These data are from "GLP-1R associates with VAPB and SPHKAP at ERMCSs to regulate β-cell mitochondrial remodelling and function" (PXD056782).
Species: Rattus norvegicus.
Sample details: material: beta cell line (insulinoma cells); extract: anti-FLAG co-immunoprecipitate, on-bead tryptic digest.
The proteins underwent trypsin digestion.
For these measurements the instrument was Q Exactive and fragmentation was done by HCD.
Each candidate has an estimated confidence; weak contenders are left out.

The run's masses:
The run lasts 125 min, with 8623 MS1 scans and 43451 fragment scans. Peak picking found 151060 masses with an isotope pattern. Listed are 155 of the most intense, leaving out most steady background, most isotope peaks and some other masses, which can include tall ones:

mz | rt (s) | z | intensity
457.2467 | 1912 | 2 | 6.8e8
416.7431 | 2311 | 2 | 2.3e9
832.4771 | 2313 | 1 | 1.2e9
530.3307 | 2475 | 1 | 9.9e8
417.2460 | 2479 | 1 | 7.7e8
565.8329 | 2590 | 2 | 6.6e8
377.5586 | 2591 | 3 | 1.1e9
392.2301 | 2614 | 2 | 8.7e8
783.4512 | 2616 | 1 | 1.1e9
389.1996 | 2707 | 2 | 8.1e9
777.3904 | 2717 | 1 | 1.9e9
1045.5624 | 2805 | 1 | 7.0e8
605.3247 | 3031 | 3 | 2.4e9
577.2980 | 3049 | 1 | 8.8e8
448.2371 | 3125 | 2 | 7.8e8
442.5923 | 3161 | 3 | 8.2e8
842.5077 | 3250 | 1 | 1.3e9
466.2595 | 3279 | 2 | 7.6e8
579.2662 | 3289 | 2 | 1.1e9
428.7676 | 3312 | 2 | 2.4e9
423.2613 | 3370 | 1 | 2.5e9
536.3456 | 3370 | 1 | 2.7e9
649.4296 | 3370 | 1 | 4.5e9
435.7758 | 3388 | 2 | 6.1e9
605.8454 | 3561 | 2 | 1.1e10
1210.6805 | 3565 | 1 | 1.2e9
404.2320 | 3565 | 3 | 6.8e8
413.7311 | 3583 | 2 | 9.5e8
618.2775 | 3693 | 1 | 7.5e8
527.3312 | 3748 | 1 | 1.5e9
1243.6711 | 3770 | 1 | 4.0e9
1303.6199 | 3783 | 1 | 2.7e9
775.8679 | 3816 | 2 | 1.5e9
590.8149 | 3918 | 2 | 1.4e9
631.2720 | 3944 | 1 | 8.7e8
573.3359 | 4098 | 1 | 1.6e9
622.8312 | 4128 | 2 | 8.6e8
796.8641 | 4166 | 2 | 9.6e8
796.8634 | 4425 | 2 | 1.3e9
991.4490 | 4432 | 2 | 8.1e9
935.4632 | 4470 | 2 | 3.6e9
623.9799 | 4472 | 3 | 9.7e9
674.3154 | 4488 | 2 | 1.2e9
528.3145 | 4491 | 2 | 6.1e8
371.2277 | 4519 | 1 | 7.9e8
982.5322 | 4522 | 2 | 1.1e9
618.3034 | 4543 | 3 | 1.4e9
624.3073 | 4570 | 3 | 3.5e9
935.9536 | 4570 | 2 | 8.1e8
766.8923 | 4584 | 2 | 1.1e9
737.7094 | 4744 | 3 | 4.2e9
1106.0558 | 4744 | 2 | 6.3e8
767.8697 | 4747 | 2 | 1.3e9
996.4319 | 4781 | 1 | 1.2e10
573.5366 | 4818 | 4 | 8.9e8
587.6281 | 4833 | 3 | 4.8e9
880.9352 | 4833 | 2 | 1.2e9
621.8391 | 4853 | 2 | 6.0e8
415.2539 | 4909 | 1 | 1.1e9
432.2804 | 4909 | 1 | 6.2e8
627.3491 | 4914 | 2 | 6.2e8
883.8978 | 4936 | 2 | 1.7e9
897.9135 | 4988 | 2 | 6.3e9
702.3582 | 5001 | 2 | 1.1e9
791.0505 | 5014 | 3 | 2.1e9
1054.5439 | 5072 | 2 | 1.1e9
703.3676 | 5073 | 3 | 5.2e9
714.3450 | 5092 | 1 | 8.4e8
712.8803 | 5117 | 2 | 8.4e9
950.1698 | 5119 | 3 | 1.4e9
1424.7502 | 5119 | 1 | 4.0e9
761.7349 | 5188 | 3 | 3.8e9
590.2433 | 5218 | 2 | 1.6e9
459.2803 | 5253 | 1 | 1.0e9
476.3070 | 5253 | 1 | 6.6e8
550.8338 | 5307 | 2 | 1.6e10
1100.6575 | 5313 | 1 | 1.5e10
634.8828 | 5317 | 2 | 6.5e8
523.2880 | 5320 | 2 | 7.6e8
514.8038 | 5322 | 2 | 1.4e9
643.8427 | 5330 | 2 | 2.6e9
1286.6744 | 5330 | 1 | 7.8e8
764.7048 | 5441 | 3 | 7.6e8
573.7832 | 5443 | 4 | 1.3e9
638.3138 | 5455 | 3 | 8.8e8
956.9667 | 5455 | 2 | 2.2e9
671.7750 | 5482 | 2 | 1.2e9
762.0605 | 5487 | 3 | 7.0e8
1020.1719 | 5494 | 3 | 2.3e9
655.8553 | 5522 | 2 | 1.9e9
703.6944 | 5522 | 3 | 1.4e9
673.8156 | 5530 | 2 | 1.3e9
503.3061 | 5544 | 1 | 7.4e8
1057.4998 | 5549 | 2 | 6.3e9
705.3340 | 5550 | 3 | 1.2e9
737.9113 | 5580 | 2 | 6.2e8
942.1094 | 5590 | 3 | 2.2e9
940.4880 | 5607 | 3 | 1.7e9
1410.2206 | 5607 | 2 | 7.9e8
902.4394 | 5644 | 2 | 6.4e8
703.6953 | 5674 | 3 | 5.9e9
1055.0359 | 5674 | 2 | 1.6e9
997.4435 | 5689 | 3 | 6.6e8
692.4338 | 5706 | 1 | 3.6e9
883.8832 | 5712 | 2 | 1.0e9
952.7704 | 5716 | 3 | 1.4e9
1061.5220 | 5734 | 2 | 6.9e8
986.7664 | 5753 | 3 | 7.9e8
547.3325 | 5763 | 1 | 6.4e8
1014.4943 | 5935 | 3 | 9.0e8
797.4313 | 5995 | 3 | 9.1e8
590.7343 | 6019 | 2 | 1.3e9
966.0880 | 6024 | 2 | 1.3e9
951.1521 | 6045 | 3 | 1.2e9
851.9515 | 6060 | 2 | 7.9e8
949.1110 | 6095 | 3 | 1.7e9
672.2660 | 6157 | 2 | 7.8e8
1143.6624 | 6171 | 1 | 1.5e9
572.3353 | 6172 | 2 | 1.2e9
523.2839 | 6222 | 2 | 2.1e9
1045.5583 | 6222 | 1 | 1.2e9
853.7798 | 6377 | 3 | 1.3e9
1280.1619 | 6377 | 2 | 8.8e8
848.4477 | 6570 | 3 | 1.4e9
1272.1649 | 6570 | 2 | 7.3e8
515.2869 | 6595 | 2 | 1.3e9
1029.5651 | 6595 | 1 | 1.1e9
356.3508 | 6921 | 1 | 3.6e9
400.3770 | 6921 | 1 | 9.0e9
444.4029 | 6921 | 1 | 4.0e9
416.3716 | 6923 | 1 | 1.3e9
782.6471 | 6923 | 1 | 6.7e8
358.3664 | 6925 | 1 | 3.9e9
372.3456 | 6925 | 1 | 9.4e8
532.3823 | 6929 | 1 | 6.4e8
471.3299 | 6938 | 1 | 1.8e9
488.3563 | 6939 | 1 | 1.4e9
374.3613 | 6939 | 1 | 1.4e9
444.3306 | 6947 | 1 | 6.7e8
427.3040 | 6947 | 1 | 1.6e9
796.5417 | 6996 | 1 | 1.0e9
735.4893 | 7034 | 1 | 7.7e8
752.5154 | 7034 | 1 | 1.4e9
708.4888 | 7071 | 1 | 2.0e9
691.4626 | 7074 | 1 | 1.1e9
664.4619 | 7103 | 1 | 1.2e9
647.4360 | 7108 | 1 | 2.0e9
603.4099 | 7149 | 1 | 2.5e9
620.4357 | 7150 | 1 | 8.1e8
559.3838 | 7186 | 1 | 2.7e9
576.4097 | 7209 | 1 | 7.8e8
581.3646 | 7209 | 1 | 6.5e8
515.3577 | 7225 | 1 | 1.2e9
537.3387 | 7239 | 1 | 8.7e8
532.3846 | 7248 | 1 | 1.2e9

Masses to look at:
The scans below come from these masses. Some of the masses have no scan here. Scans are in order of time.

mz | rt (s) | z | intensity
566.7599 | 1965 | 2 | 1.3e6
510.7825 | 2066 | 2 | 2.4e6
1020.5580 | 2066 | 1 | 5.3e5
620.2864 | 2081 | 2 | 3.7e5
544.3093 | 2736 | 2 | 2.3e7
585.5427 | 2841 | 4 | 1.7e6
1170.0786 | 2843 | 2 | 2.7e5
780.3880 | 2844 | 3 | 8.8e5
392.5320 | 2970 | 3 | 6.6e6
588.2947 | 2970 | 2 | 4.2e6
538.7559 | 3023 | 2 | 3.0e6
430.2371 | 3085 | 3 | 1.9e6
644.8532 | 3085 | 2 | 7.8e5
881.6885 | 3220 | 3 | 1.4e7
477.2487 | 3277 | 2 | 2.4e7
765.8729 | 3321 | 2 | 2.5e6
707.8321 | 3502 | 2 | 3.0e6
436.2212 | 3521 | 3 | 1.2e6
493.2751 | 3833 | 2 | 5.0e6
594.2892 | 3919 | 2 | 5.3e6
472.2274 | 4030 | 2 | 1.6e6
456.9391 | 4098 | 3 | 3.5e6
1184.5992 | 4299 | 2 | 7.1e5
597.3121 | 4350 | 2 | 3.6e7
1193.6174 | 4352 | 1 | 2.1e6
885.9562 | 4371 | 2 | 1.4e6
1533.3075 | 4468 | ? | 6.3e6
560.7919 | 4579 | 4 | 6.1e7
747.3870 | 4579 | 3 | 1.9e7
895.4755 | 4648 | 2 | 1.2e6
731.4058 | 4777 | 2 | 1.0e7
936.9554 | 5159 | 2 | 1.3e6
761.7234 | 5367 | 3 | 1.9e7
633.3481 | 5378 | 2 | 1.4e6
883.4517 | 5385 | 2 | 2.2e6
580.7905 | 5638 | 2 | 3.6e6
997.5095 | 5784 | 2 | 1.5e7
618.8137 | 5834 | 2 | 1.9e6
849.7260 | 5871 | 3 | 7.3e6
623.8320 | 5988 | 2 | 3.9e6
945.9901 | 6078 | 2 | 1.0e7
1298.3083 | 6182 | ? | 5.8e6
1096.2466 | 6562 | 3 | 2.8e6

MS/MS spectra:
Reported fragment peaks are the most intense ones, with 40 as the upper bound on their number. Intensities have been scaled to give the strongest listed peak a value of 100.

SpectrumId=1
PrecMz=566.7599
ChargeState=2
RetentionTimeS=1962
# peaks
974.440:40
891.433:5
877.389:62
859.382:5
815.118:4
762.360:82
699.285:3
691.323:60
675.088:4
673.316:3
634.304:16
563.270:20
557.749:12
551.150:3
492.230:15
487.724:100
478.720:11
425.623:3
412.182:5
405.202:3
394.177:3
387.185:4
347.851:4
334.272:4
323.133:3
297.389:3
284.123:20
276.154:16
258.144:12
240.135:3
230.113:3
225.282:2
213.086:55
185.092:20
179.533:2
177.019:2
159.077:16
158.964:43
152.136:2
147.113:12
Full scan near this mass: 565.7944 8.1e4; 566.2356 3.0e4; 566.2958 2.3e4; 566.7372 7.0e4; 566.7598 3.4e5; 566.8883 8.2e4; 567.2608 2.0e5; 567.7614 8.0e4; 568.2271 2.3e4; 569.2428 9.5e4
Proposed sequence: GTPDAGAASEEK (0.99)
Annotation:
- y1 +K, 147.113
- y2 +E, 276.154
- y3 +E, 405.202
- y4 +S, 492.230
- y5 +A, 563.270
- y6 +A, 634.304
- y7 +G, 691.323
- y8 +A, 762.360
- y9 +D, 877.389
- y10 +P, 974.440
- y10^2, 487.724
- b2 +GT, 159.077
- y2-H2O, 258.144
- y3-H2O, 387.185
- y7-H2O, 673.316
- y9-H2O, 859.382
- y10-H2O^2, 478.720
- p-H2O^2, 557.749
- int. PD-CO, 185.092
- int. PD, 213.086
- int. AAS, 230.113
- int. PDA, 284.123
- int. PDAGA, 412.182

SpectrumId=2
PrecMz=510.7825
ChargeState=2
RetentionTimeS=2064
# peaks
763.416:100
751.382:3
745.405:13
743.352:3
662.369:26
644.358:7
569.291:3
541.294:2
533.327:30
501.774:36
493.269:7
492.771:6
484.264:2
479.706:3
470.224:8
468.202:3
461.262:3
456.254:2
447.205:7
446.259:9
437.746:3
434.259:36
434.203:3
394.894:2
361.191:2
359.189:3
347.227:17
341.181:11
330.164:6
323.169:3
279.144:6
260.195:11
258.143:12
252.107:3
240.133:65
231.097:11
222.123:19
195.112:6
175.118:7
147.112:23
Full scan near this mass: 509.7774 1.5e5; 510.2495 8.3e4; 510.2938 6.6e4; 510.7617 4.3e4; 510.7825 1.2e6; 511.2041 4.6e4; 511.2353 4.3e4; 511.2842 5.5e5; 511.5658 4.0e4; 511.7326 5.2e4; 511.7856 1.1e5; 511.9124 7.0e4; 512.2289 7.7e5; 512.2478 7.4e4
Proposed sequence: EKTEVSSLK (0.99)
Annotation:
- y1 +K, 147.112
- y2 +L, 260.195
- y3 +S, 347.227
- y4 +S, 434.259
- y5 +V, 533.327
- y6 +E, 662.369
- y7 +T, 763.416
- y8^2 +K, 446.259
- b2 +EK, 258.143
- b3 +T, 359.189
- y6-H2O, 644.358
- y7-H2O, 745.405
- y8-NH3^2, 437.746
- b2-H2O, 240.133
- b3-H2O, 341.181
- b4-H2O, 470.224
- b5-H2O, 569.291
- b7-H2O, 743.352
- p-H2O^2, 501.774
- int. TE, 231.097
- int. TEV, 330.164

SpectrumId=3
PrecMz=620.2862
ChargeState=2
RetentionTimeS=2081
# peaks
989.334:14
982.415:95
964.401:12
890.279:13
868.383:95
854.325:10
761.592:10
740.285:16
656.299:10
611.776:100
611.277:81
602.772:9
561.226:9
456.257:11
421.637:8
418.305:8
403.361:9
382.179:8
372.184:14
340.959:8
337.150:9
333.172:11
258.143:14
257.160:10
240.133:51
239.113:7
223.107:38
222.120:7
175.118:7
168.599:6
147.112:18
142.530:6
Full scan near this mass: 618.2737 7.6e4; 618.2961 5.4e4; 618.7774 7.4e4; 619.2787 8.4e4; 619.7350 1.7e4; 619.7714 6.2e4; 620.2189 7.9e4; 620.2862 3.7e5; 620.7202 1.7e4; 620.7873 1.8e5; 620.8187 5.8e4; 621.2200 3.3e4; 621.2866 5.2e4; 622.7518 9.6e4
Proposed sequence: EKNPDMVAGEK and a sodium ion in place of a proton (+21.982 Da), position not fixed by the fragments (0.90)
Annotation:
- y1 +K, 147.112
- y3 +GE, 333.172
- y8, 868.383
- y9 +N, 982.415
- b2 +EK, 258.143
- b3 +N, 372.184
- b9, 964.401
- b2-H2O, 240.133
- p-H2O^2, 611.277
- p-NH3^2, 611.776

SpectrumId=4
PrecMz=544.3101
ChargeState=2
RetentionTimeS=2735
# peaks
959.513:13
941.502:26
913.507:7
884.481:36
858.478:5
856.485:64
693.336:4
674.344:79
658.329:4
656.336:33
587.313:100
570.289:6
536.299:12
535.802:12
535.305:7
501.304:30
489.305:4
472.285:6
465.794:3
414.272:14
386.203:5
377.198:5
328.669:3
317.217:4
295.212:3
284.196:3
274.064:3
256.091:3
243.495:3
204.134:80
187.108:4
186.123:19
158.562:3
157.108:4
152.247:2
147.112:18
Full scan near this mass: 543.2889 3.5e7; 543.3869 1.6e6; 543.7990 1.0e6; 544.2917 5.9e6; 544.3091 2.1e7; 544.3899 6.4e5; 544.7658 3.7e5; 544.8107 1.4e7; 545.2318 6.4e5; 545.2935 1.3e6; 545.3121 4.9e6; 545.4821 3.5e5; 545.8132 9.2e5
Proposed sequence: none found

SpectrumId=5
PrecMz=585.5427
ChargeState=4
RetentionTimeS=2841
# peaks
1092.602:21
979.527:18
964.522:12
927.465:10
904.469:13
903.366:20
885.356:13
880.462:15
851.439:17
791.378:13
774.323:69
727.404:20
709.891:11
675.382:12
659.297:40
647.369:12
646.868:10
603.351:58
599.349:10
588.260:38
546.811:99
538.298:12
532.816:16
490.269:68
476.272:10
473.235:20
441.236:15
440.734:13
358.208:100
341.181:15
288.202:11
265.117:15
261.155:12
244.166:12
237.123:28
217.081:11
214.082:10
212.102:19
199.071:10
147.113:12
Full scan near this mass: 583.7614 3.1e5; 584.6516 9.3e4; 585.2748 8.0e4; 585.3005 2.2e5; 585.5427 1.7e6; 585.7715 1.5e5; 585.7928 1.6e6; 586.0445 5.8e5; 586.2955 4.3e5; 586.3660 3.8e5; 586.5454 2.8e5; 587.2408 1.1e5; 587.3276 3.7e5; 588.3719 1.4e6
Proposed sequence: KPARPNSEVLLSGSEDADDPNK (0.99)
Annotation:
- y1 +K, 147.113
- y2 +N, 261.155
- y3 +P, 358.208
- y4 +D, 473.235
- y4^2, 237.123
- y5 +D, 588.260
- y6 +A, 659.297
- y7 +D, 774.323
- y8 +E, 903.366
- b8, 880.462
- b8^2, 440.734
- b9 +V, 979.527
- b9^2, 490.269
- b10^2 +L, 546.811
- b11^2 +L, 603.351
- b12^2 +S, 646.868
- b13^2 +G, 675.382
- y3-NH3, 341.181
- y8-H2O, 885.356
- b10-NH3^2, 538.298
- b14-H2O^2, 709.891
- int. SE-H2O, 199.071
- int. PN, 212.102
- int. SE, 217.081
- b12^2 M+1, 647.369

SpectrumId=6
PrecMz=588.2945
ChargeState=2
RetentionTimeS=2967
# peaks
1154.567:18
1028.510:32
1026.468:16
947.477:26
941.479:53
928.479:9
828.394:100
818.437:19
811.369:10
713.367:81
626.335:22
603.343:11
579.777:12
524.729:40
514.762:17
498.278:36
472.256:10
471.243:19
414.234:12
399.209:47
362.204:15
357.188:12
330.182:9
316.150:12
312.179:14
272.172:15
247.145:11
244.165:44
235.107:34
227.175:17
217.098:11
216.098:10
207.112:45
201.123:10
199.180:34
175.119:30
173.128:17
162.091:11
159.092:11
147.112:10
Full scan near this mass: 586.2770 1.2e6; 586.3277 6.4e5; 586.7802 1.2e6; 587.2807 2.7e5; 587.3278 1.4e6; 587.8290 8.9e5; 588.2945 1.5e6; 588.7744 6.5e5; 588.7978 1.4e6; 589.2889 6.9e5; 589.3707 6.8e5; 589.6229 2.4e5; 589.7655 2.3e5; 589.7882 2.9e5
Proposed sequence: FSLDSQVSHR (0.99)
Annotation:
- y1 +R, 175.119
- y2 +H, 312.179
- y3 +S, 399.209
- y4 +V, 498.278
- y5 +Q, 626.335
- y6 +S, 713.367
- y6^2, 357.188
- y7 +D, 828.394
- y8 +L, 941.479
- y8^2, 471.243
- y9 +S, 1028.510
- y9^2, 514.762
- b2 +FS, 235.107
- y7-NH3, 811.369
- b2-H2O, 217.098
- b3-H2O, 330.182
- a2, 207.112
- p-NH3^2, 579.777
- int. SL-CO, 173.128
- int. SL, 201.123
- int. SQ, 216.098
- int. SLD, 316.150

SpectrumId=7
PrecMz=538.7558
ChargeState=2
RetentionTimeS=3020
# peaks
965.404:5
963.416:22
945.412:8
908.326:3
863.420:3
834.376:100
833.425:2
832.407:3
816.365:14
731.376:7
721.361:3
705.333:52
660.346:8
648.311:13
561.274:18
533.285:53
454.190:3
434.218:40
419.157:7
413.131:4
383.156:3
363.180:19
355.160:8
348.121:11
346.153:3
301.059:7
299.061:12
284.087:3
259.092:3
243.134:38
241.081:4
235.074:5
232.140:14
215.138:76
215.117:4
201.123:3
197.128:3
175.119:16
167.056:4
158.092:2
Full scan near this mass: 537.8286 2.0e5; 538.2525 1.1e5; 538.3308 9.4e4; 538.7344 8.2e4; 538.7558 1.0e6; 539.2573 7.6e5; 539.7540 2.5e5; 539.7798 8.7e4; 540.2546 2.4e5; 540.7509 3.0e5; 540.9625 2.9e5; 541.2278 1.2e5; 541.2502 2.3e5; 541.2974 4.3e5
Proposed sequence: LEEGDVAMGR (0.99)
Annotation:
- y1 +R, 175.119
- y2 +G, 232.140
- y3 +M, 363.180
- y4 +A, 434.218
- y5 +V, 533.285
- y6 +D, 648.311
- y7 +G, 705.333
- y8 +E, 834.376
- y9 +E, 963.416
- b2 +LE, 243.134
- y1-NH3, 158.092
- y3-NH3, 346.153
- y8-H2O, 816.365
- y9-H2O, 945.412
- a2, 215.138
- int. EE-H2O, 241.081
- int. EE, 259.092

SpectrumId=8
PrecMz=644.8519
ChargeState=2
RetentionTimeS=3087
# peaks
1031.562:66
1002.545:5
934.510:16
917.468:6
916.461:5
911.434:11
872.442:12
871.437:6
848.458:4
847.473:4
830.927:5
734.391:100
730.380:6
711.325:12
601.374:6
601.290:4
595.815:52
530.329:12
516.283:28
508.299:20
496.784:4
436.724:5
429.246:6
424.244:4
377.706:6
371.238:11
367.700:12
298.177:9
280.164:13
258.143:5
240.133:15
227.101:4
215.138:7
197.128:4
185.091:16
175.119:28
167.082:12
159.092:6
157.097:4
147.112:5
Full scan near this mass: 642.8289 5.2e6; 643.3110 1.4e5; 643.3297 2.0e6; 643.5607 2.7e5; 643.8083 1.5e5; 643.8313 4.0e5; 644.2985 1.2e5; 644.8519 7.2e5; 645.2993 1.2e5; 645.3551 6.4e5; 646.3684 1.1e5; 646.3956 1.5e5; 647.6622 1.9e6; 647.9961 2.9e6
Proposed sequence: GTVPSLPEHPVR (0.99)
Annotation:
- y1 +R, 175.119
- y3 +PV, 371.238
- y4 +H, 508.299
- y6 +PE, 734.391
- y6^2, 367.700
- y7 +L, 847.473
- y7^2, 424.244
- y8 +S, 934.510
- y9 +P, 1031.562
- y9^2, 516.283
- b3 +GTV, 258.143
- b3-H2O, 240.133
- int. PS-CO, 157.097
- int. PS-H2O, 167.082
- int. PS, 185.091
- int. VP, 197.128
- int. PE, 227.101
- int. TVP-H2O, 280.164
- int. TVP, 298.177

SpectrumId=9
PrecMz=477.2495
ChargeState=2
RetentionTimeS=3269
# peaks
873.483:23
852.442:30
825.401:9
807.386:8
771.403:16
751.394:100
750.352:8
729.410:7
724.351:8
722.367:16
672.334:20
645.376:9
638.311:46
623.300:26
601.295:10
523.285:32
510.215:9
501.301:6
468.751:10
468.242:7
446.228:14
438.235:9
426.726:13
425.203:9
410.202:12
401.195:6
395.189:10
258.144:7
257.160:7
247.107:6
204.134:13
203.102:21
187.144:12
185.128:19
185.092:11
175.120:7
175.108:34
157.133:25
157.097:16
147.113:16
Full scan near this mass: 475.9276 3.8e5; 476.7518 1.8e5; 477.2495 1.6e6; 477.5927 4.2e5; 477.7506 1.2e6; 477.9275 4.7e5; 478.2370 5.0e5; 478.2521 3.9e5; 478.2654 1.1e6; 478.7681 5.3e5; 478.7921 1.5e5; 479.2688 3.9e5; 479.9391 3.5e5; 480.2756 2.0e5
Proposed sequence: no confident match

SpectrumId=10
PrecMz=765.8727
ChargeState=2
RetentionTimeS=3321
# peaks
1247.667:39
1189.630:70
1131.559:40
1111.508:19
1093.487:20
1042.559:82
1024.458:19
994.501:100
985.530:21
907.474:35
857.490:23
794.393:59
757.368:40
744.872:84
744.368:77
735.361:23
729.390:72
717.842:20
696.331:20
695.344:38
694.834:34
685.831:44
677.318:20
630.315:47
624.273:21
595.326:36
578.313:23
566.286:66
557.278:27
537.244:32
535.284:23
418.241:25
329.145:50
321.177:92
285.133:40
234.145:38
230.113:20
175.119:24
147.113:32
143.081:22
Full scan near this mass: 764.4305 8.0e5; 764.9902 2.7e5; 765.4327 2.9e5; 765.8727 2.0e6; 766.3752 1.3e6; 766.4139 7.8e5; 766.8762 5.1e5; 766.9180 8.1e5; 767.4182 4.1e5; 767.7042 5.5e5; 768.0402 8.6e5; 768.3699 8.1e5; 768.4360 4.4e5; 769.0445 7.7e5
Proposed sequence: (+43.01)-VEGAHSLSEASVSSK (0.90)
Annotation:
- y1 +K, 147.113
- y2 +S, 234.145
- y3 +S, 321.177
- y6 +ASV, 578.313
- y8 +SE, 794.393
- y9 +L, 907.474
- y10 +S, 994.501
- y11 +H, 1131.559
- y11^2, 566.286
- y13^2 +GA, 630.315
- y14^2 +E, 694.834
- b1 +(+43.01)-V, 143.081
- b3 +EG, 329.145
- b5 +AH, 537.244
- b6 +S, 624.273
- b10, 1024.458
- b11 +S, 1111.508
- y11-H2O^2, 557.278
- y14-H2O^2, 685.831
- b11-H2O, 1093.487
- p-NH3^2, 757.368

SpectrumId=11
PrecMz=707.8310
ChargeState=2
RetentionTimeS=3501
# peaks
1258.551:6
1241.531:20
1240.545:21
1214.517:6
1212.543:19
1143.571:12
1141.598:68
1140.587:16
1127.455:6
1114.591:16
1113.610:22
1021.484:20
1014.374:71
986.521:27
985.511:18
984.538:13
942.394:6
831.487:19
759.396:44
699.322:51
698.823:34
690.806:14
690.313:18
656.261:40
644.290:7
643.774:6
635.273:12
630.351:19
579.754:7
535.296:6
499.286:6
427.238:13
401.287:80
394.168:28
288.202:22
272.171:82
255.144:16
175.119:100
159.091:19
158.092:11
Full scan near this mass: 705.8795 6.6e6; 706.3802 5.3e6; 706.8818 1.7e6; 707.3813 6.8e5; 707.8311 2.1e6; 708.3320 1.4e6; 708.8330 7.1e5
Proposed sequence: KQDFDENDILR + a sodium ion in place of a proton (+21.982 Da) (site open) (0.90)
Annotation:
- y1 +R, 175.119
- y2 +L, 288.202
- y3 +I, 401.287
- y5 +ND, 630.351
- y6 +E, 759.396
- y8 +FD, 1021.484
- y9^2 +D(+21.98), 579.754
- y10^2 +Q, 643.774
- b3 +KQD(+21.98), 394.168
- b5 +FD, 656.261
- b8 +END, 1014.374
- b9 +I, 1127.455
- b10 +L, 1240.545
- y1-NH3, 158.092
- y4-NH3, 499.286
- y10-NH3^2, 635.273
- a10, 1212.543
- p-H2O^2, 698.823
- p-NH3^2, 699.322

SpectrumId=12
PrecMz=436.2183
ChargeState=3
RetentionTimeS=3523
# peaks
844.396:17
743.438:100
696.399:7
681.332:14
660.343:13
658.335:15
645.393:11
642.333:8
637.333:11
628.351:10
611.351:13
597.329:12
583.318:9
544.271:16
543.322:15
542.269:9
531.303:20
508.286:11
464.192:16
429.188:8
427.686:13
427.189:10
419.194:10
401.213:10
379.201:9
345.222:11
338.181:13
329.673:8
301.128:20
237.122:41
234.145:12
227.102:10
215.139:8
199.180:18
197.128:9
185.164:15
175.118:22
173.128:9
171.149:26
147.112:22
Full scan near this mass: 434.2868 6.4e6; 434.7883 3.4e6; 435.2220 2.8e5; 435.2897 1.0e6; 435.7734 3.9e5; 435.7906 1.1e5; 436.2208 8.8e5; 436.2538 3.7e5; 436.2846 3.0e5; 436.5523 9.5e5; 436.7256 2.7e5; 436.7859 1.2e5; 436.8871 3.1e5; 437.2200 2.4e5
Proposed sequence: VVTYYHYFSK (0.90)
Annotation:
- y1 +K, 147.112
- y2 +S, 234.145
- y4 +YF, 544.271
- y5 +H, 681.332
- y6 +Y, 844.396
- a2, 171.149

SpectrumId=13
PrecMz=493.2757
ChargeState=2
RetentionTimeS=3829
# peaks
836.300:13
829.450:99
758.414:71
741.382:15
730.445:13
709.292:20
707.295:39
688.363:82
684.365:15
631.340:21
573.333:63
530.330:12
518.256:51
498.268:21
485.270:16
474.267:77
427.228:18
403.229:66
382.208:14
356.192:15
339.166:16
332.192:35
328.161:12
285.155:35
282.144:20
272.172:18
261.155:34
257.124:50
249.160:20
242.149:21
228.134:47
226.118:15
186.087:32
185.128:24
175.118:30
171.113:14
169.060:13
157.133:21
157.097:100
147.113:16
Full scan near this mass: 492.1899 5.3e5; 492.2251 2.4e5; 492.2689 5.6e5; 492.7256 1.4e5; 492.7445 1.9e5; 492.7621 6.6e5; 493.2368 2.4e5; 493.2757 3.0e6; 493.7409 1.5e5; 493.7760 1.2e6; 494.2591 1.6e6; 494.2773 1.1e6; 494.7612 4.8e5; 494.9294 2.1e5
Proposed sequence: (+43.01)-IAGQVAAANK (0.85)
Annotation:
- y1 +K, 147.113
- y2 +N, 261.155
- y3 +A, 332.192
- y4 +A, 403.229
- y5 +A, 474.267
- y6 +V, 573.333
- y8 +GQ, 758.414
- y9 +A, 829.450
- b1 +(+43.01)-I, 157.097
- b2 +A, 228.134
- b3 +G, 285.155
- y7-NH3, 684.365
- y8-NH3, 741.382
- int. VA, 171.113
- int. GQ, 186.087
- int. VAA, 242.149
- int. AGQ, 257.124
- int. AAAN, 328.161
- int. AGQV, 356.192

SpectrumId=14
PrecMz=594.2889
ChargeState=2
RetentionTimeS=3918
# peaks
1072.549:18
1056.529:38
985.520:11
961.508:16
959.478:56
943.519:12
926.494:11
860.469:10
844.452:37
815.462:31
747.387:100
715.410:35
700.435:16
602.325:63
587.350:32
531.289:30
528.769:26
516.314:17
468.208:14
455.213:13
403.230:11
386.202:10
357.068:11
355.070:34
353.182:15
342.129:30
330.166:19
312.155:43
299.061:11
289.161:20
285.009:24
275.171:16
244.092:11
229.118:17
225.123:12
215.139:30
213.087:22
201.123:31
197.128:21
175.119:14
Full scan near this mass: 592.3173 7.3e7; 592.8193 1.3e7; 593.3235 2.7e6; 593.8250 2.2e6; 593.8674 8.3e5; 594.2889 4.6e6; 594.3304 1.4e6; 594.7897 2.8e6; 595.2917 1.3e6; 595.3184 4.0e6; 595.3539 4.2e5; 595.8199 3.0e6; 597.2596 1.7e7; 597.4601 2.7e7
Proposed sequence: MPDELALENR (0.99)
Annotation:
- y1 +R, 175.119
- y2 +N, 289.161
- y4 +LE, 531.289
- y5 +A, 602.325
- y6 +L, 715.410
- y7 +E, 844.452
- y8 +D, 959.478
- y9 +P, 1056.529
- y9^2, 528.769
- int. PDE, 342.129
- int. PDEL, 455.213

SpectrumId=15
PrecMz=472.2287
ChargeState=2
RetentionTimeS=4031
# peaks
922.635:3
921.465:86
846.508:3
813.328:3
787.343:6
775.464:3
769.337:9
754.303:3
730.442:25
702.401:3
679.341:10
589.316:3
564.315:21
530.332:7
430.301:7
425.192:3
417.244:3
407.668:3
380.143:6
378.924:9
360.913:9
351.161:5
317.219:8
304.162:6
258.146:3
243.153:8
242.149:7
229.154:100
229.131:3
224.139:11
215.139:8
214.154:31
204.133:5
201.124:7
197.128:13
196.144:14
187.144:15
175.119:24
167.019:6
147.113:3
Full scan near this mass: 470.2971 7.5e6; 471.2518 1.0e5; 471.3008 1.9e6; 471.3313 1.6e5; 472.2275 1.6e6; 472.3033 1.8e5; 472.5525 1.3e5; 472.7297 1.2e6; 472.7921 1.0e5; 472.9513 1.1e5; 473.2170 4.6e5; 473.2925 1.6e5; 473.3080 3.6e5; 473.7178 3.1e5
Proposed sequence: IEDFLER with a sodium ion in place of a proton (+21.982 Da) (unlocalised) (0.90)
Annotation:
- y1 +R, 175.119
- y2 +E, 304.162
- y3 +L, 417.244
- y4 +F, 564.315
- y5 +D, 679.341
- b3 +IE(+21.98)D, 380.143
- b6 +FLE, 769.337

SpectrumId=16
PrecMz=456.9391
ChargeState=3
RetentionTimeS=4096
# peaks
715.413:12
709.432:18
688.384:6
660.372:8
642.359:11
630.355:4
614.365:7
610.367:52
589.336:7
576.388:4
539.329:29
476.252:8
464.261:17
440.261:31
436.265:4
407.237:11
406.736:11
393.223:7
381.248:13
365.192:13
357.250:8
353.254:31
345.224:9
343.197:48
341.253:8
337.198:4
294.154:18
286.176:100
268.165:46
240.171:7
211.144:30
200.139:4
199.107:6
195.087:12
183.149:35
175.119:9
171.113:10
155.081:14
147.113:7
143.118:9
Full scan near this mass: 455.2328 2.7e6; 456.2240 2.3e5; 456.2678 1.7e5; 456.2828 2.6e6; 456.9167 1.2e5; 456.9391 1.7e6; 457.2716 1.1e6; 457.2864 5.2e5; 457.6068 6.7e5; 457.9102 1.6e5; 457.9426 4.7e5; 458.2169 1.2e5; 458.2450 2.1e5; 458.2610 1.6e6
Proposed sequence: KVLC(+31.99)LAVAVGHVK (0.90)
Annotation:
- y1 +K, 147.113
- y4 +GHV, 440.261
- y5 +V, 539.329
- y6 +A, 610.367
- y7 +V, 709.432
- b3 +KVL, 341.253
- b4 +C(+31.99), 476.252
- b5 +L, 589.336
- b6 +A, 660.372
- b2-NH3, 211.144
- b6-H2O, 642.359
- b8-H2O^2, 406.736
- int. VGH, 294.154
- int. AVGH, 365.192
- int. VGHV, 393.223

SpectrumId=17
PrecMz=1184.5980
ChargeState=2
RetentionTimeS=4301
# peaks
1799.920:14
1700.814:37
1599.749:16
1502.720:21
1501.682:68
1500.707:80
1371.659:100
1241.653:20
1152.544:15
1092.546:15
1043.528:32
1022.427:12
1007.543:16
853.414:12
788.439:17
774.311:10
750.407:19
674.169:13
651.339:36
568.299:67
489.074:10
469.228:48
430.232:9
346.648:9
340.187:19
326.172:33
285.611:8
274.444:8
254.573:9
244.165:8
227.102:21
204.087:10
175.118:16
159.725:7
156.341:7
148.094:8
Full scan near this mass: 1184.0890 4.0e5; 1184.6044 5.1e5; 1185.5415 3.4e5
Proposed sequence: VPEIEVTVEGPNNNSPQTSTVR at M+1 (0.90)
Annotation:
- y1 +R, 175.118
- y7, 788.439
- y13, 1371.659
- y14 +E, 1500.707
- y15 +V, 1599.749
- y16 +T, 1700.814
- y17 +V, 1799.920
- b3 +VPE, 326.172
- b5 +IE, 568.299
- b7-H2O, 750.407
- int. PE, 227.102
- int. PEI, 340.187
- int. PEIE, 469.228

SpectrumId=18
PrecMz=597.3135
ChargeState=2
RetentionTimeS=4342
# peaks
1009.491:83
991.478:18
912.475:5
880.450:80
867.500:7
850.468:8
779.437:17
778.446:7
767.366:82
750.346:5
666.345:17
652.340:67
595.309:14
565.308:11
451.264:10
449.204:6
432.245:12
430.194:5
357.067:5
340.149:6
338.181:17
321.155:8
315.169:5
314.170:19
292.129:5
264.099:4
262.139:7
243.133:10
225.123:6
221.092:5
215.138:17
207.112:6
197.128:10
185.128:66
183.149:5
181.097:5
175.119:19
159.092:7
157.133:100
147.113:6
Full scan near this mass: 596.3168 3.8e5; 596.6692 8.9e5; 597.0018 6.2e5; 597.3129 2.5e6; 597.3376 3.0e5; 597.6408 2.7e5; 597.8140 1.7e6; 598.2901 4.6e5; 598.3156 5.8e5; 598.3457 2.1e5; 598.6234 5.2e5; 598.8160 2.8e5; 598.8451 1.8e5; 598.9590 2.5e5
Proposed sequence: ALELDSNLYR (0.99)
Annotation:
- y1 +R, 175.119
- y2 +Y, 338.181
- y3 +L, 451.264
- y4 +N, 565.308
- y5 +S, 652.340
- y6 +D, 767.366
- y7 +L, 880.450
- y8 +E, 1009.491
- b2 +AL, 185.128
- b3 +E, 314.170
- y2-NH3, 321.155
- y6-NH3, 750.346
- y8-H2O, 991.478
- a2, 157.133
- int. LE-CO, 215.138
- int. LE-H2O, 225.123
- int. LE, 243.133
- int. LDSN, 430.194

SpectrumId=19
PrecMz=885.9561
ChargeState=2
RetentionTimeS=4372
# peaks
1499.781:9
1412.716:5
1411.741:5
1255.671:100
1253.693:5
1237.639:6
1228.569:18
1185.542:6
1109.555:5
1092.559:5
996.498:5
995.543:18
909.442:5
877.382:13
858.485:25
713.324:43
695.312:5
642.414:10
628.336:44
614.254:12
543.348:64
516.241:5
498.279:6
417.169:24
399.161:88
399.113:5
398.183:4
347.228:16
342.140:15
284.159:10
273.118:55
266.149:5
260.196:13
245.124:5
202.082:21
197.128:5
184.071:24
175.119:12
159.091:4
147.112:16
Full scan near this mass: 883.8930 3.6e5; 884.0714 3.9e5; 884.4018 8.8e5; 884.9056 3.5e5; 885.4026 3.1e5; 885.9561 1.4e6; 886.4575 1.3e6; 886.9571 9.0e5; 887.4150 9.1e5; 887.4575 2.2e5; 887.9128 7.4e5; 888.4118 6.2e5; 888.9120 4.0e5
Proposed sequence: (+43.01)-SAASGVPYHSEVPVSLK (0.90)
Annotation:
- y1 +K, 147.112
- y2 +L, 260.196
- y3 +S, 347.228
- y5 +PV, 543.348
- y6 +V, 642.414
- y8 +SE, 858.485
- y9 +H, 995.543
- y9^2, 498.279
- y11 +PY, 1255.671
- y11^2, 628.336
- y13 +GV, 1411.741
- b2 +(+43.01)-SA, 202.082
- b3 +A, 273.118
- b5 +SG, 417.169
- b6 +V, 516.241
- b12, 1228.569
- y11-H2O, 1237.639
- b2-H2O, 184.071
- b4-H2O, 342.140
- b5-H2O, 399.161
- a3, 245.124
- int. VP, 197.128
- int. PVS-H2O, 266.149
- int. PVS, 284.159
- int. PYH, 398.183
- int. PYHSE, 614.254
- int. PYHSEV, 713.324

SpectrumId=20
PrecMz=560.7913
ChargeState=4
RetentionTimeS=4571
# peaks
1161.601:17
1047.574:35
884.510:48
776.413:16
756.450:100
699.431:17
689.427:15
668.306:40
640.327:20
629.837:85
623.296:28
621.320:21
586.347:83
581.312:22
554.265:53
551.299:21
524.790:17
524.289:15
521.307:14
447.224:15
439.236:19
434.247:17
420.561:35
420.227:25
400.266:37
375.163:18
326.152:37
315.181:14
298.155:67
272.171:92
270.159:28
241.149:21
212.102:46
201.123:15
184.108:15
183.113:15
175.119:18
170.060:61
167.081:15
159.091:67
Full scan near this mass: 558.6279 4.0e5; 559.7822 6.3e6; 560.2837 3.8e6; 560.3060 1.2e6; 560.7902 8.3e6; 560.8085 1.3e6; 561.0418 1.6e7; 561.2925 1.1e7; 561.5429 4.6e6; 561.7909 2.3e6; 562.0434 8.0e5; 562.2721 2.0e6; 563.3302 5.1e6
Proposed sequence: WKPPMIDNPNYQGIWKPR (0.99)
Annotation:
- y1 +R, 175.119
- y2 +P, 272.171
- y3 +K, 400.266
- y4 +W, 586.347
- y5 +I, 699.431
- y6 +G, 756.450
- y7 +Q, 884.510
- y8 +Y, 1047.574
- y8^2, 524.289
- y9^2 +N, 581.312
- y10^2 +P, 629.837
- y10^3, 420.227
- b2 +WK, 315.181
- b5 +PPM, 640.327
- y7-NH3^2, 434.247
- y10-NH3^2, 621.320
- b2-NH3, 298.155
- b5-NH3, 623.296
- int. NP-CO, 184.108
- int. NP, 212.102
- int. PPM, 326.152
- int. PNY, 375.163
- int. PPMI, 439.236
- int. PPMID, 554.265
- int. PPMIDN, 668.306
- imm W, 159.091
- y10^3 M+1, 420.561
- y8^2 M+1, 524.790

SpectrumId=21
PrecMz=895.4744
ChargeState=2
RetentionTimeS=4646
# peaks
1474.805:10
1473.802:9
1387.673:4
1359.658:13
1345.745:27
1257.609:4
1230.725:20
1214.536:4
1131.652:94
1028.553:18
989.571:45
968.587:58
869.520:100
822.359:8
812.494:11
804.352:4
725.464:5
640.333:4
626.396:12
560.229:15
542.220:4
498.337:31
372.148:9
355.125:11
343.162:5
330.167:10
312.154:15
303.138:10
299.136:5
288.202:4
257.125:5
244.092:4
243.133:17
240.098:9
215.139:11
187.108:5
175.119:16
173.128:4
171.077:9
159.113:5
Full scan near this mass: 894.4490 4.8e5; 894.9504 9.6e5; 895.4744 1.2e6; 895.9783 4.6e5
Proposed sequence: STQQDVYVGSVQPILR (0.99)
Annotation:
- y1 +R, 175.119
- y2 +L, 288.202
- y4 +PI, 498.337
- y5 +Q, 626.396
- y6 +V, 725.464
- y7 +S, 812.494
- y8 +G, 869.520
- y9 +V, 968.587
- y10 +Y, 1131.652
- y11 +V, 1230.725
- y12 +D, 1345.745
- y13 +Q, 1473.802
- b5, 560.229
- b7 +VY, 822.359
- b2-H2O, 171.077
- b3-H2O, 299.136
- b5-H2O, 542.220
- b7-H2O, 804.352
- int. SV-CO, 159.113
- int. SV, 187.108
- int. QD, 244.092
- int. QQ, 257.125
- int. QDV, 343.162
- int. QQD, 372.148
- y13 M+1, 1474.805

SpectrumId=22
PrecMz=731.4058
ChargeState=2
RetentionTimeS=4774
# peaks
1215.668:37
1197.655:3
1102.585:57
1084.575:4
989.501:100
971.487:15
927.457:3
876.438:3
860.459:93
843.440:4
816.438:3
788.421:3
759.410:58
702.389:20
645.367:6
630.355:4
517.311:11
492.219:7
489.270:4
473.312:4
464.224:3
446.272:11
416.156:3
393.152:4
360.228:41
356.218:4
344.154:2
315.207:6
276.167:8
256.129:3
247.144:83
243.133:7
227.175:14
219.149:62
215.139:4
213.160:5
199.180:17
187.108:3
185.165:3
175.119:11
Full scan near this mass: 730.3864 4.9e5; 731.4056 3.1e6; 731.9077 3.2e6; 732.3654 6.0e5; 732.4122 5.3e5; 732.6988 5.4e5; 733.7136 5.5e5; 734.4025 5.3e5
Proposed sequence: FVLLETGGQAGITR (0.99)
Annotation:
- y1 +R, 175.119
- y2 +T, 276.167
- y4 +GI, 446.272
- y5 +A, 517.311
- y6 +Q, 645.367
- y7 +G, 702.389
- y8 +G, 759.410
- y9 +T, 860.459
- y10 +E, 989.501
- y11 +L, 1102.585
- y12 +L, 1215.668
- b2 +FV, 247.144
- b3 +L, 360.228
- b4 +L, 473.312
- y10-H2O, 971.487
- y11-H2O, 1084.575
- y12-H2O, 1197.655
- a2, 219.149
- int. VL-CO, 185.165
- int. LL-CO, 199.180
- int. VL, 213.160
- int. IT, 215.139
- int. LL, 227.175
- int. LE, 243.133
- int. TGGQ, 344.154
- int. LLE, 356.218

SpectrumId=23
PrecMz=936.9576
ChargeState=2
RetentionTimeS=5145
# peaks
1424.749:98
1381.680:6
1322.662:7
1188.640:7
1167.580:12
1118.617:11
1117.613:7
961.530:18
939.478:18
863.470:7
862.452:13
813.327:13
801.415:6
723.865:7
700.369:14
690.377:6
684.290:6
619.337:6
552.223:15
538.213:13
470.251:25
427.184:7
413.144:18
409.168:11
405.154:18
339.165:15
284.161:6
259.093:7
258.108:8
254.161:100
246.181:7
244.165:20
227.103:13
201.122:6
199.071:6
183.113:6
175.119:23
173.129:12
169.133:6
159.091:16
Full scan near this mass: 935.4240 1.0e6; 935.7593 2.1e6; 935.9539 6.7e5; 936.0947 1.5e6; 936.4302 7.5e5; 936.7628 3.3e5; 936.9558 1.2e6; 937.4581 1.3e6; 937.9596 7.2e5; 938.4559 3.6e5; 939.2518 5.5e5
Proposed sequence: (-17.03)-QVDTEEAGVVTAATASNVK (0.90)
Annotation:
- y2 +VK, 246.181
- y6, 619.337
- y7 +A, 690.377
- y9 +TA, 862.452
- y10 +V, 961.530
- y12 +GV, 1117.613
- y13 +A, 1188.640
- y15^2 +EE, 723.865
- b4, 427.184
- b8, 813.327
- b4-H2O, 409.168
- b5-H2O, 538.213
- a2, 183.113

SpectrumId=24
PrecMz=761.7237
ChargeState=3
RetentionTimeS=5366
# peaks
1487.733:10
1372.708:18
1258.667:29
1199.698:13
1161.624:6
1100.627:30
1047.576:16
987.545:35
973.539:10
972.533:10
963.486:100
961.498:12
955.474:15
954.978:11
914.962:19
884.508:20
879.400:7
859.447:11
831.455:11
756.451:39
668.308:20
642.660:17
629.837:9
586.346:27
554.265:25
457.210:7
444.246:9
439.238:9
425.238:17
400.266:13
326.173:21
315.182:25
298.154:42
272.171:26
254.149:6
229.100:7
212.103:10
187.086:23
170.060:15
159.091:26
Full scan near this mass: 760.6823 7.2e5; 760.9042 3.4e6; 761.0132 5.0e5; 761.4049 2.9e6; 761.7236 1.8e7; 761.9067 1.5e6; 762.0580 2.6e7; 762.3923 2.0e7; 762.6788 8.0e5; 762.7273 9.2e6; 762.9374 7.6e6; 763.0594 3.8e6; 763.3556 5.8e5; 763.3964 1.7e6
Proposed sequence: (+43.01)-WKPPMIDNPNYQGIWKPR (0.50) / WK(+43.01)PPMIDNPNYQGIWKPR (0.40)
The fragments leave the site open.
Annotation for the first candidate:
- y2 +PR, 272.171
- y3 +K, 400.266
- y4 +W, 586.346
- y6 +GI, 756.451
- y7 +Q, 884.508
- y8 +Y, 1047.576
- y9 +N, 1161.624
- y10 +P, 1258.667
- y10^2, 629.837
- y11 +N, 1372.708
- y12 +D, 1487.733
- y15^2 +PMI, 914.962
- y16^2 +P, 963.486
- y16^3, 642.660
- y16-NH3^2, 954.978
- int. NP, 212.103
- int. PM, 229.100
- int. WK, 315.182
- int. PPMI, 439.238
- int. PMID, 457.210
- int. PPMID, 554.265
- int. PPMIDN, 668.308
- imm W, 159.091
- y16-NH3^2 M+1, 955.474

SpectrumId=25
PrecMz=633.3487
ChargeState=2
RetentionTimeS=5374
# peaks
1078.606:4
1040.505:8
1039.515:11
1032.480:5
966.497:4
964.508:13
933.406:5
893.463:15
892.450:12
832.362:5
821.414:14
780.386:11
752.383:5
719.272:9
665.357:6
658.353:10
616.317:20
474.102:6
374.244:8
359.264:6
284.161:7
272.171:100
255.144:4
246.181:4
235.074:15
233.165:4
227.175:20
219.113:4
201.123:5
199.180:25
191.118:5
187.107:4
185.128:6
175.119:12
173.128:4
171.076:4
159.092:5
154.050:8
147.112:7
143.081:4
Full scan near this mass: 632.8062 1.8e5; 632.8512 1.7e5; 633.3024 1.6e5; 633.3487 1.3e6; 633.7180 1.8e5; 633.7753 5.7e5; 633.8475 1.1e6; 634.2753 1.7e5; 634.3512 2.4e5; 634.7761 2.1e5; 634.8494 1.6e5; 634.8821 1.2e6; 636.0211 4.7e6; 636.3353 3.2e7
Proposed sequence: LLFAYSAIDPR (0.99)
Annotation:
- y1 +R, 175.119
- y2 +P, 272.171
- y6, 658.353
- y7 +Y, 821.414
- y8 +A, 892.450
- y9 +F, 1039.515
- b2 +LL, 227.175
- b3 +F, 374.244
- y2-NH3, 255.144
- a2, 199.180
- int. AI, 185.128
- int. FA-CO, 191.118
- int. FA, 219.113

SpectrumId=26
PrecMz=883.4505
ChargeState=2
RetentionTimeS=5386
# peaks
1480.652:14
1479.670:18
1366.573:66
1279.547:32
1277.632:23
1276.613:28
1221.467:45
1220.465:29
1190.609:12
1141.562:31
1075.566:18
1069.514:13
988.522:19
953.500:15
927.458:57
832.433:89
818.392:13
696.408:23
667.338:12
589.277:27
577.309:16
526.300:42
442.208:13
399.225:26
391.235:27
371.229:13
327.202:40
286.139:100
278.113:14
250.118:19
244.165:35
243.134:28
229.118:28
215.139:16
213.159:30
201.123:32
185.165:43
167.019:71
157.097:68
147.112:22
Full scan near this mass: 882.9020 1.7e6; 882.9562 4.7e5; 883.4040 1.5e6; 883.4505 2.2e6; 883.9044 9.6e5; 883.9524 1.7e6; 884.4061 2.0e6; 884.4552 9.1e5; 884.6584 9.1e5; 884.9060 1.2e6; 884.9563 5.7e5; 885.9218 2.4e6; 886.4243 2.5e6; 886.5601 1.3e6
Proposed sequence: VLNYSNSGVPSAWFPK (0.99)
Annotation:
- y1 +K, 147.112
- y2 +P, 244.165
- y3 +F, 391.235
- y7, 832.433
- y9 +GV, 988.522
- b2 +VL, 213.159
- b3 +N, 327.202
- a2, 185.165
- int. PSAW, 442.208
- int. PSAWF, 589.277

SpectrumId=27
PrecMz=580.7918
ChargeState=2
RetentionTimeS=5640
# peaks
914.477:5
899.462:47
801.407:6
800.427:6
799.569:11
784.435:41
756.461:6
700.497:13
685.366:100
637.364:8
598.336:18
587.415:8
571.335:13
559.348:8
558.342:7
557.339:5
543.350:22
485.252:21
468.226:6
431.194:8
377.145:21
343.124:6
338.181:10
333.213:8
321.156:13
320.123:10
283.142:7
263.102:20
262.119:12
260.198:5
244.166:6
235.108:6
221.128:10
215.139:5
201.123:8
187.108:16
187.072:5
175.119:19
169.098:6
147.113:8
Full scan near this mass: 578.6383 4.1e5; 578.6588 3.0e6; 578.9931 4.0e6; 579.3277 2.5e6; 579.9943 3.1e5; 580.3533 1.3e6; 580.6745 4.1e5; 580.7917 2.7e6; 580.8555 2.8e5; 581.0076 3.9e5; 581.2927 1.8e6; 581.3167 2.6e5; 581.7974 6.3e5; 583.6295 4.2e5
Proposed sequence: GGFDVSLFYR (0.99)
Annotation:
- y1 +R, 175.119
- y2 +Y, 338.181
- y3 +F, 485.252
- y4 +L, 598.336
- y5 +S, 685.366
- y6 +V, 784.435
- y7 +D, 899.462
- b3 +GGF, 262.119
- b4 +D, 377.145
- y2-NH3, 321.156
- y3-NH3, 468.226
- int. VS-H2O, 169.098
- int. VS, 187.108
- int. SL, 201.123
- int. FD-CO, 235.108
- int. FD, 263.102
- int. GFD, 320.123

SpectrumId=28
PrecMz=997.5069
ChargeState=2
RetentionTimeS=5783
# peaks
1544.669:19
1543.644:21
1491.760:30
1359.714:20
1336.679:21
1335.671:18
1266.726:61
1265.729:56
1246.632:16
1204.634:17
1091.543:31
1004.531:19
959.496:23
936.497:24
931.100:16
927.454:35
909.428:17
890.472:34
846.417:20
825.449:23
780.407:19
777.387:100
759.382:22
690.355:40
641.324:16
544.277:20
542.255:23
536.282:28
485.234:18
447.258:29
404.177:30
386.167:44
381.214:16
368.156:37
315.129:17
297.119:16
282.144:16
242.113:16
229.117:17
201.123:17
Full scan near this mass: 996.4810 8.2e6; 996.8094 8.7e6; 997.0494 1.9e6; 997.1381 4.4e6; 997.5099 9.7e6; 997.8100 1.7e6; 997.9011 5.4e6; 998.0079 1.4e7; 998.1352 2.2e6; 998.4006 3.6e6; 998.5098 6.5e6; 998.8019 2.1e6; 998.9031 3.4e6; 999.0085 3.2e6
Proposed sequence: SGSTAVGVMISPTHIYFIN (0.90)
Annotation:
- y9, 1091.543
- y10 +I, 1204.634
- y11 +M, 1335.671
- y13 +GV, 1491.760
- b5, 404.177
- y2-NH3, 229.117
- b4-H2O, 315.129
- b5-H2O, 386.167
- b6-H2O, 485.234
- b7-H2O, 542.255
- b8-H2O, 641.324
- int. PTHIYF, 759.382
- y11 M+1, 1336.679

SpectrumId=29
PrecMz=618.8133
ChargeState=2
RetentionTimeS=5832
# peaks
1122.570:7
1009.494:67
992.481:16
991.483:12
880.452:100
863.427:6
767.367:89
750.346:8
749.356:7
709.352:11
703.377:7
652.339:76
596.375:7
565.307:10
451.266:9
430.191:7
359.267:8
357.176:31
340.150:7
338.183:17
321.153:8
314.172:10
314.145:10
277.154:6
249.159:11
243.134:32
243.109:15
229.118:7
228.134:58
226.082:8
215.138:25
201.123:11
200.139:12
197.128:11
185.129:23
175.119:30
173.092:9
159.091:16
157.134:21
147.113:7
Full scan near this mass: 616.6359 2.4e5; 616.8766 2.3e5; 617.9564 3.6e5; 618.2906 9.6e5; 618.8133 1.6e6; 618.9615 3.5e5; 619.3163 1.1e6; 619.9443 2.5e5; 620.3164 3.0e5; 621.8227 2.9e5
Compared with scan 18, the neutral mass is about 43.00 Da heavier. Recurring here: that scan's y1, y2, y3, y4, y5, y6, y7 and y8. Shifted by that mass: scan 18's b2 to 228.134, b3 to 357.176.
Proposed sequence: (+43.01)-ALELDSNLYR (0.85)
Annotation:
- y1 +R, 175.119
- y2 +Y, 338.183
- y3 +L, 451.266
- y4 +N, 565.307
- y5 +S, 652.339
- y6 +D, 767.367
- y7 +L, 880.452
- y8 +E, 1009.494
- y9 +L, 1122.570
- b2 +(+43.01)-AL, 228.134
- b3 +E, 357.176
- y2-NH3, 321.153
- y6-H2O, 749.356
- y6-NH3, 750.346
- y7-NH3, 863.427
- y8-H2O, 991.483
- a2, 200.139
- int. LD-CO, 201.123
- int. LE-CO, 215.138
- int. LD, 229.118
- int. LE, 243.134
- int. LY-CO, 249.159
- int. LY, 277.154
- int. LDSN, 430.191

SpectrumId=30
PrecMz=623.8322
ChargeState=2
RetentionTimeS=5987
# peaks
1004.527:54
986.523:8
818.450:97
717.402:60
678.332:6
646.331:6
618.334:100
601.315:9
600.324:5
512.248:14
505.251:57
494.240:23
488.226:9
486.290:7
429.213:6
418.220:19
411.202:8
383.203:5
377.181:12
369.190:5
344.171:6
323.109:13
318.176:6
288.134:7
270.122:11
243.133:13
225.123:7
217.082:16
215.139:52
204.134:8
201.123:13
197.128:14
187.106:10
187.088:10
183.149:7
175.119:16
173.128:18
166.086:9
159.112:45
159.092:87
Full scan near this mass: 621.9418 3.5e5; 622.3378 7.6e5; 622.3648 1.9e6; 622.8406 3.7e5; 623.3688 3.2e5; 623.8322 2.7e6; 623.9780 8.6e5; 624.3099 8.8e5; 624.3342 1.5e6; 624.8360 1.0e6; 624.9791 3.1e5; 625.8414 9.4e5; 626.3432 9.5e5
Proposed sequence: ELWTVLSGWR (0.99)
Annotation:
- y1 +R, 175.119
- y3 +GW, 418.220
- y4 +S, 505.251
- y5 +L, 618.334
- y6 +V, 717.402
- y7 +T, 818.450
- y8 +W, 1004.527
- b2 +EL, 243.133
- b3 +W, 429.213
- y2-NH3, 344.171
- y4-NH3, 488.226
- y5-H2O, 600.324
- y8-H2O, 986.523
- b2-H2O, 225.123
- b3-H2O, 411.202
- b4-H2O, 512.248
- a2, 215.139
- int. TV-CO, 173.128
- int. TV, 201.123
- int. WT-H2O, 270.122
- int. WT, 288.134
- imm W, 159.092

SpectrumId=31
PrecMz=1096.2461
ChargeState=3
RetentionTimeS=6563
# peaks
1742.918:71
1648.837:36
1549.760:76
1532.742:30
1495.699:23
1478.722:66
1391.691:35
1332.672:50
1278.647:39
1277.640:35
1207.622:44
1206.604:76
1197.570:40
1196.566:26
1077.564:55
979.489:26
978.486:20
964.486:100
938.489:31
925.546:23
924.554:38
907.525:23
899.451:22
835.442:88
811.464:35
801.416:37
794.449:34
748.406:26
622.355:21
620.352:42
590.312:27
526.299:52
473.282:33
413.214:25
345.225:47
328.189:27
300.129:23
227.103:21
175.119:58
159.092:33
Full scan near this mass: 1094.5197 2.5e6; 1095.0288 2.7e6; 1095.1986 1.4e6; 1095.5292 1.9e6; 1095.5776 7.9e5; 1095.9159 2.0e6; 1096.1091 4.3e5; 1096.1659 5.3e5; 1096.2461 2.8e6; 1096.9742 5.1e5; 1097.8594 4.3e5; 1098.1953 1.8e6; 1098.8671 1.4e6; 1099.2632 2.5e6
Proposed sequence: LINNAITALLAQEGDVVASNAELESQFQAVR at M+2 (0.99)
Annotation:
- y1 +R, 175.119
- y3 +AV, 345.225
- y4 +Q, 473.282
- y5 +F, 620.352
- y6 +Q, 748.406
- y7 +S, 835.442
- y8 +E, 964.486
- y9 +L, 1077.564
- y10 +E, 1206.604
- y11 +A, 1277.640
- y12 +N, 1391.691
- y13 +S, 1478.722
- y14 +A, 1549.760
- y15 +V, 1648.837
- b5, 526.299
- b8 +ITA, 811.464
- b9 +L, 924.554
- y14-NH3, 1532.742
- b6-NH3, 622.355
- b8-NH3, 794.449
- b9-NH3, 907.525
- int. NNA, 300.129
- int. INNA, 413.214
- y11 M+1, 1278.647

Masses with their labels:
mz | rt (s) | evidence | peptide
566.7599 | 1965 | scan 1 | GTPDAGAASEEK
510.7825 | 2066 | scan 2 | EKTEVSSLK
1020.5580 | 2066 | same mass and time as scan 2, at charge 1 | EKTEVSSLK
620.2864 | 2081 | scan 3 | EKNPDMVAGEK with a sodium ion in place of a proton (+21.982 Da); the site is not settled
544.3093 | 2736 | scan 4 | unknown
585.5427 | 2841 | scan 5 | KPARPNSEVLLSGSEDADDPNK
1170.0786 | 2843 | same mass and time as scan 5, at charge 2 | KPARPNSEVLLSGSEDADDPNK
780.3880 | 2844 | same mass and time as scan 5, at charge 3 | KPARPNSEVLLSGSEDADDPNK
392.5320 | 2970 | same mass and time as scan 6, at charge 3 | FSLDSQVSHR
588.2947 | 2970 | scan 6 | FSLDSQVSHR
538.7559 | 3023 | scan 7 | LEEGDVAMGR
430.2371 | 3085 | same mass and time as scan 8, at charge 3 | GTVPSLPEHPVR
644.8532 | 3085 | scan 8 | GTVPSLPEHPVR
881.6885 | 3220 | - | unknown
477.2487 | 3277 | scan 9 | unknown
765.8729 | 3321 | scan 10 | (+43.01)-VEGAHSLSEASVSSK
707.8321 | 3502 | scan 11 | KQDFDENDILR, carrying a sodium ion in place of a proton (+21.982 Da) at an undetermined site
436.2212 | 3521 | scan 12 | VVTYYHYFSK
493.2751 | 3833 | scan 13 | (+43.01)-IAGQVAAANK
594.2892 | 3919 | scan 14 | MPDELALENR
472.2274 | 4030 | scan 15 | IEDFLER + a sodium ion in place of a proton (+21.982 Da) (site open)
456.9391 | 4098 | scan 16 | KVLC(+31.99)LAVAVGHVK
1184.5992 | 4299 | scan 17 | VPEIEVTVEGPNNNSPQTSTVR at M+1
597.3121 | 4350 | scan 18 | ALELDSNLYR
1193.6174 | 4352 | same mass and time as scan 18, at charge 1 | ALELDSNLYR
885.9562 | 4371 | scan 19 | (+43.01)-SAASGVPYHSEVPVSLK
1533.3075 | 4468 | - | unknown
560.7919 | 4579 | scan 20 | WKPPMIDNPNYQGIWKPR
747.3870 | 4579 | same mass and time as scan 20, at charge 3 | WKPPMIDNPNYQGIWKPR
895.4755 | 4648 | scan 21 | STQQDVYVGSVQPILR
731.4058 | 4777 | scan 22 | FVLLETGGQAGITR
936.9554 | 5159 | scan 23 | (-17.03)-QVDTEEAGVVTAATASNVK
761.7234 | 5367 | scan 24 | (+43.01)-WKPPMIDNPNYQGIWKPR (site uncertain)
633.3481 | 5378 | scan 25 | LLFAYSAIDPR
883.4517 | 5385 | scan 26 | VLNYSNSGVPSAWFPK
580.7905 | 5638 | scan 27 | GGFDVSLFYR
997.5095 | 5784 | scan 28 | SGSTAVGVMISPTHIYFIN
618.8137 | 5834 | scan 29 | (+43.01)-ALELDSNLYR
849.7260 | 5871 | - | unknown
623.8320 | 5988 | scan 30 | ELWTVLSGWR
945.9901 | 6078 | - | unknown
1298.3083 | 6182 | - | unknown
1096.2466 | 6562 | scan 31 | LINNAITALLAQEGDVVASNAELESQFQAVR at M+2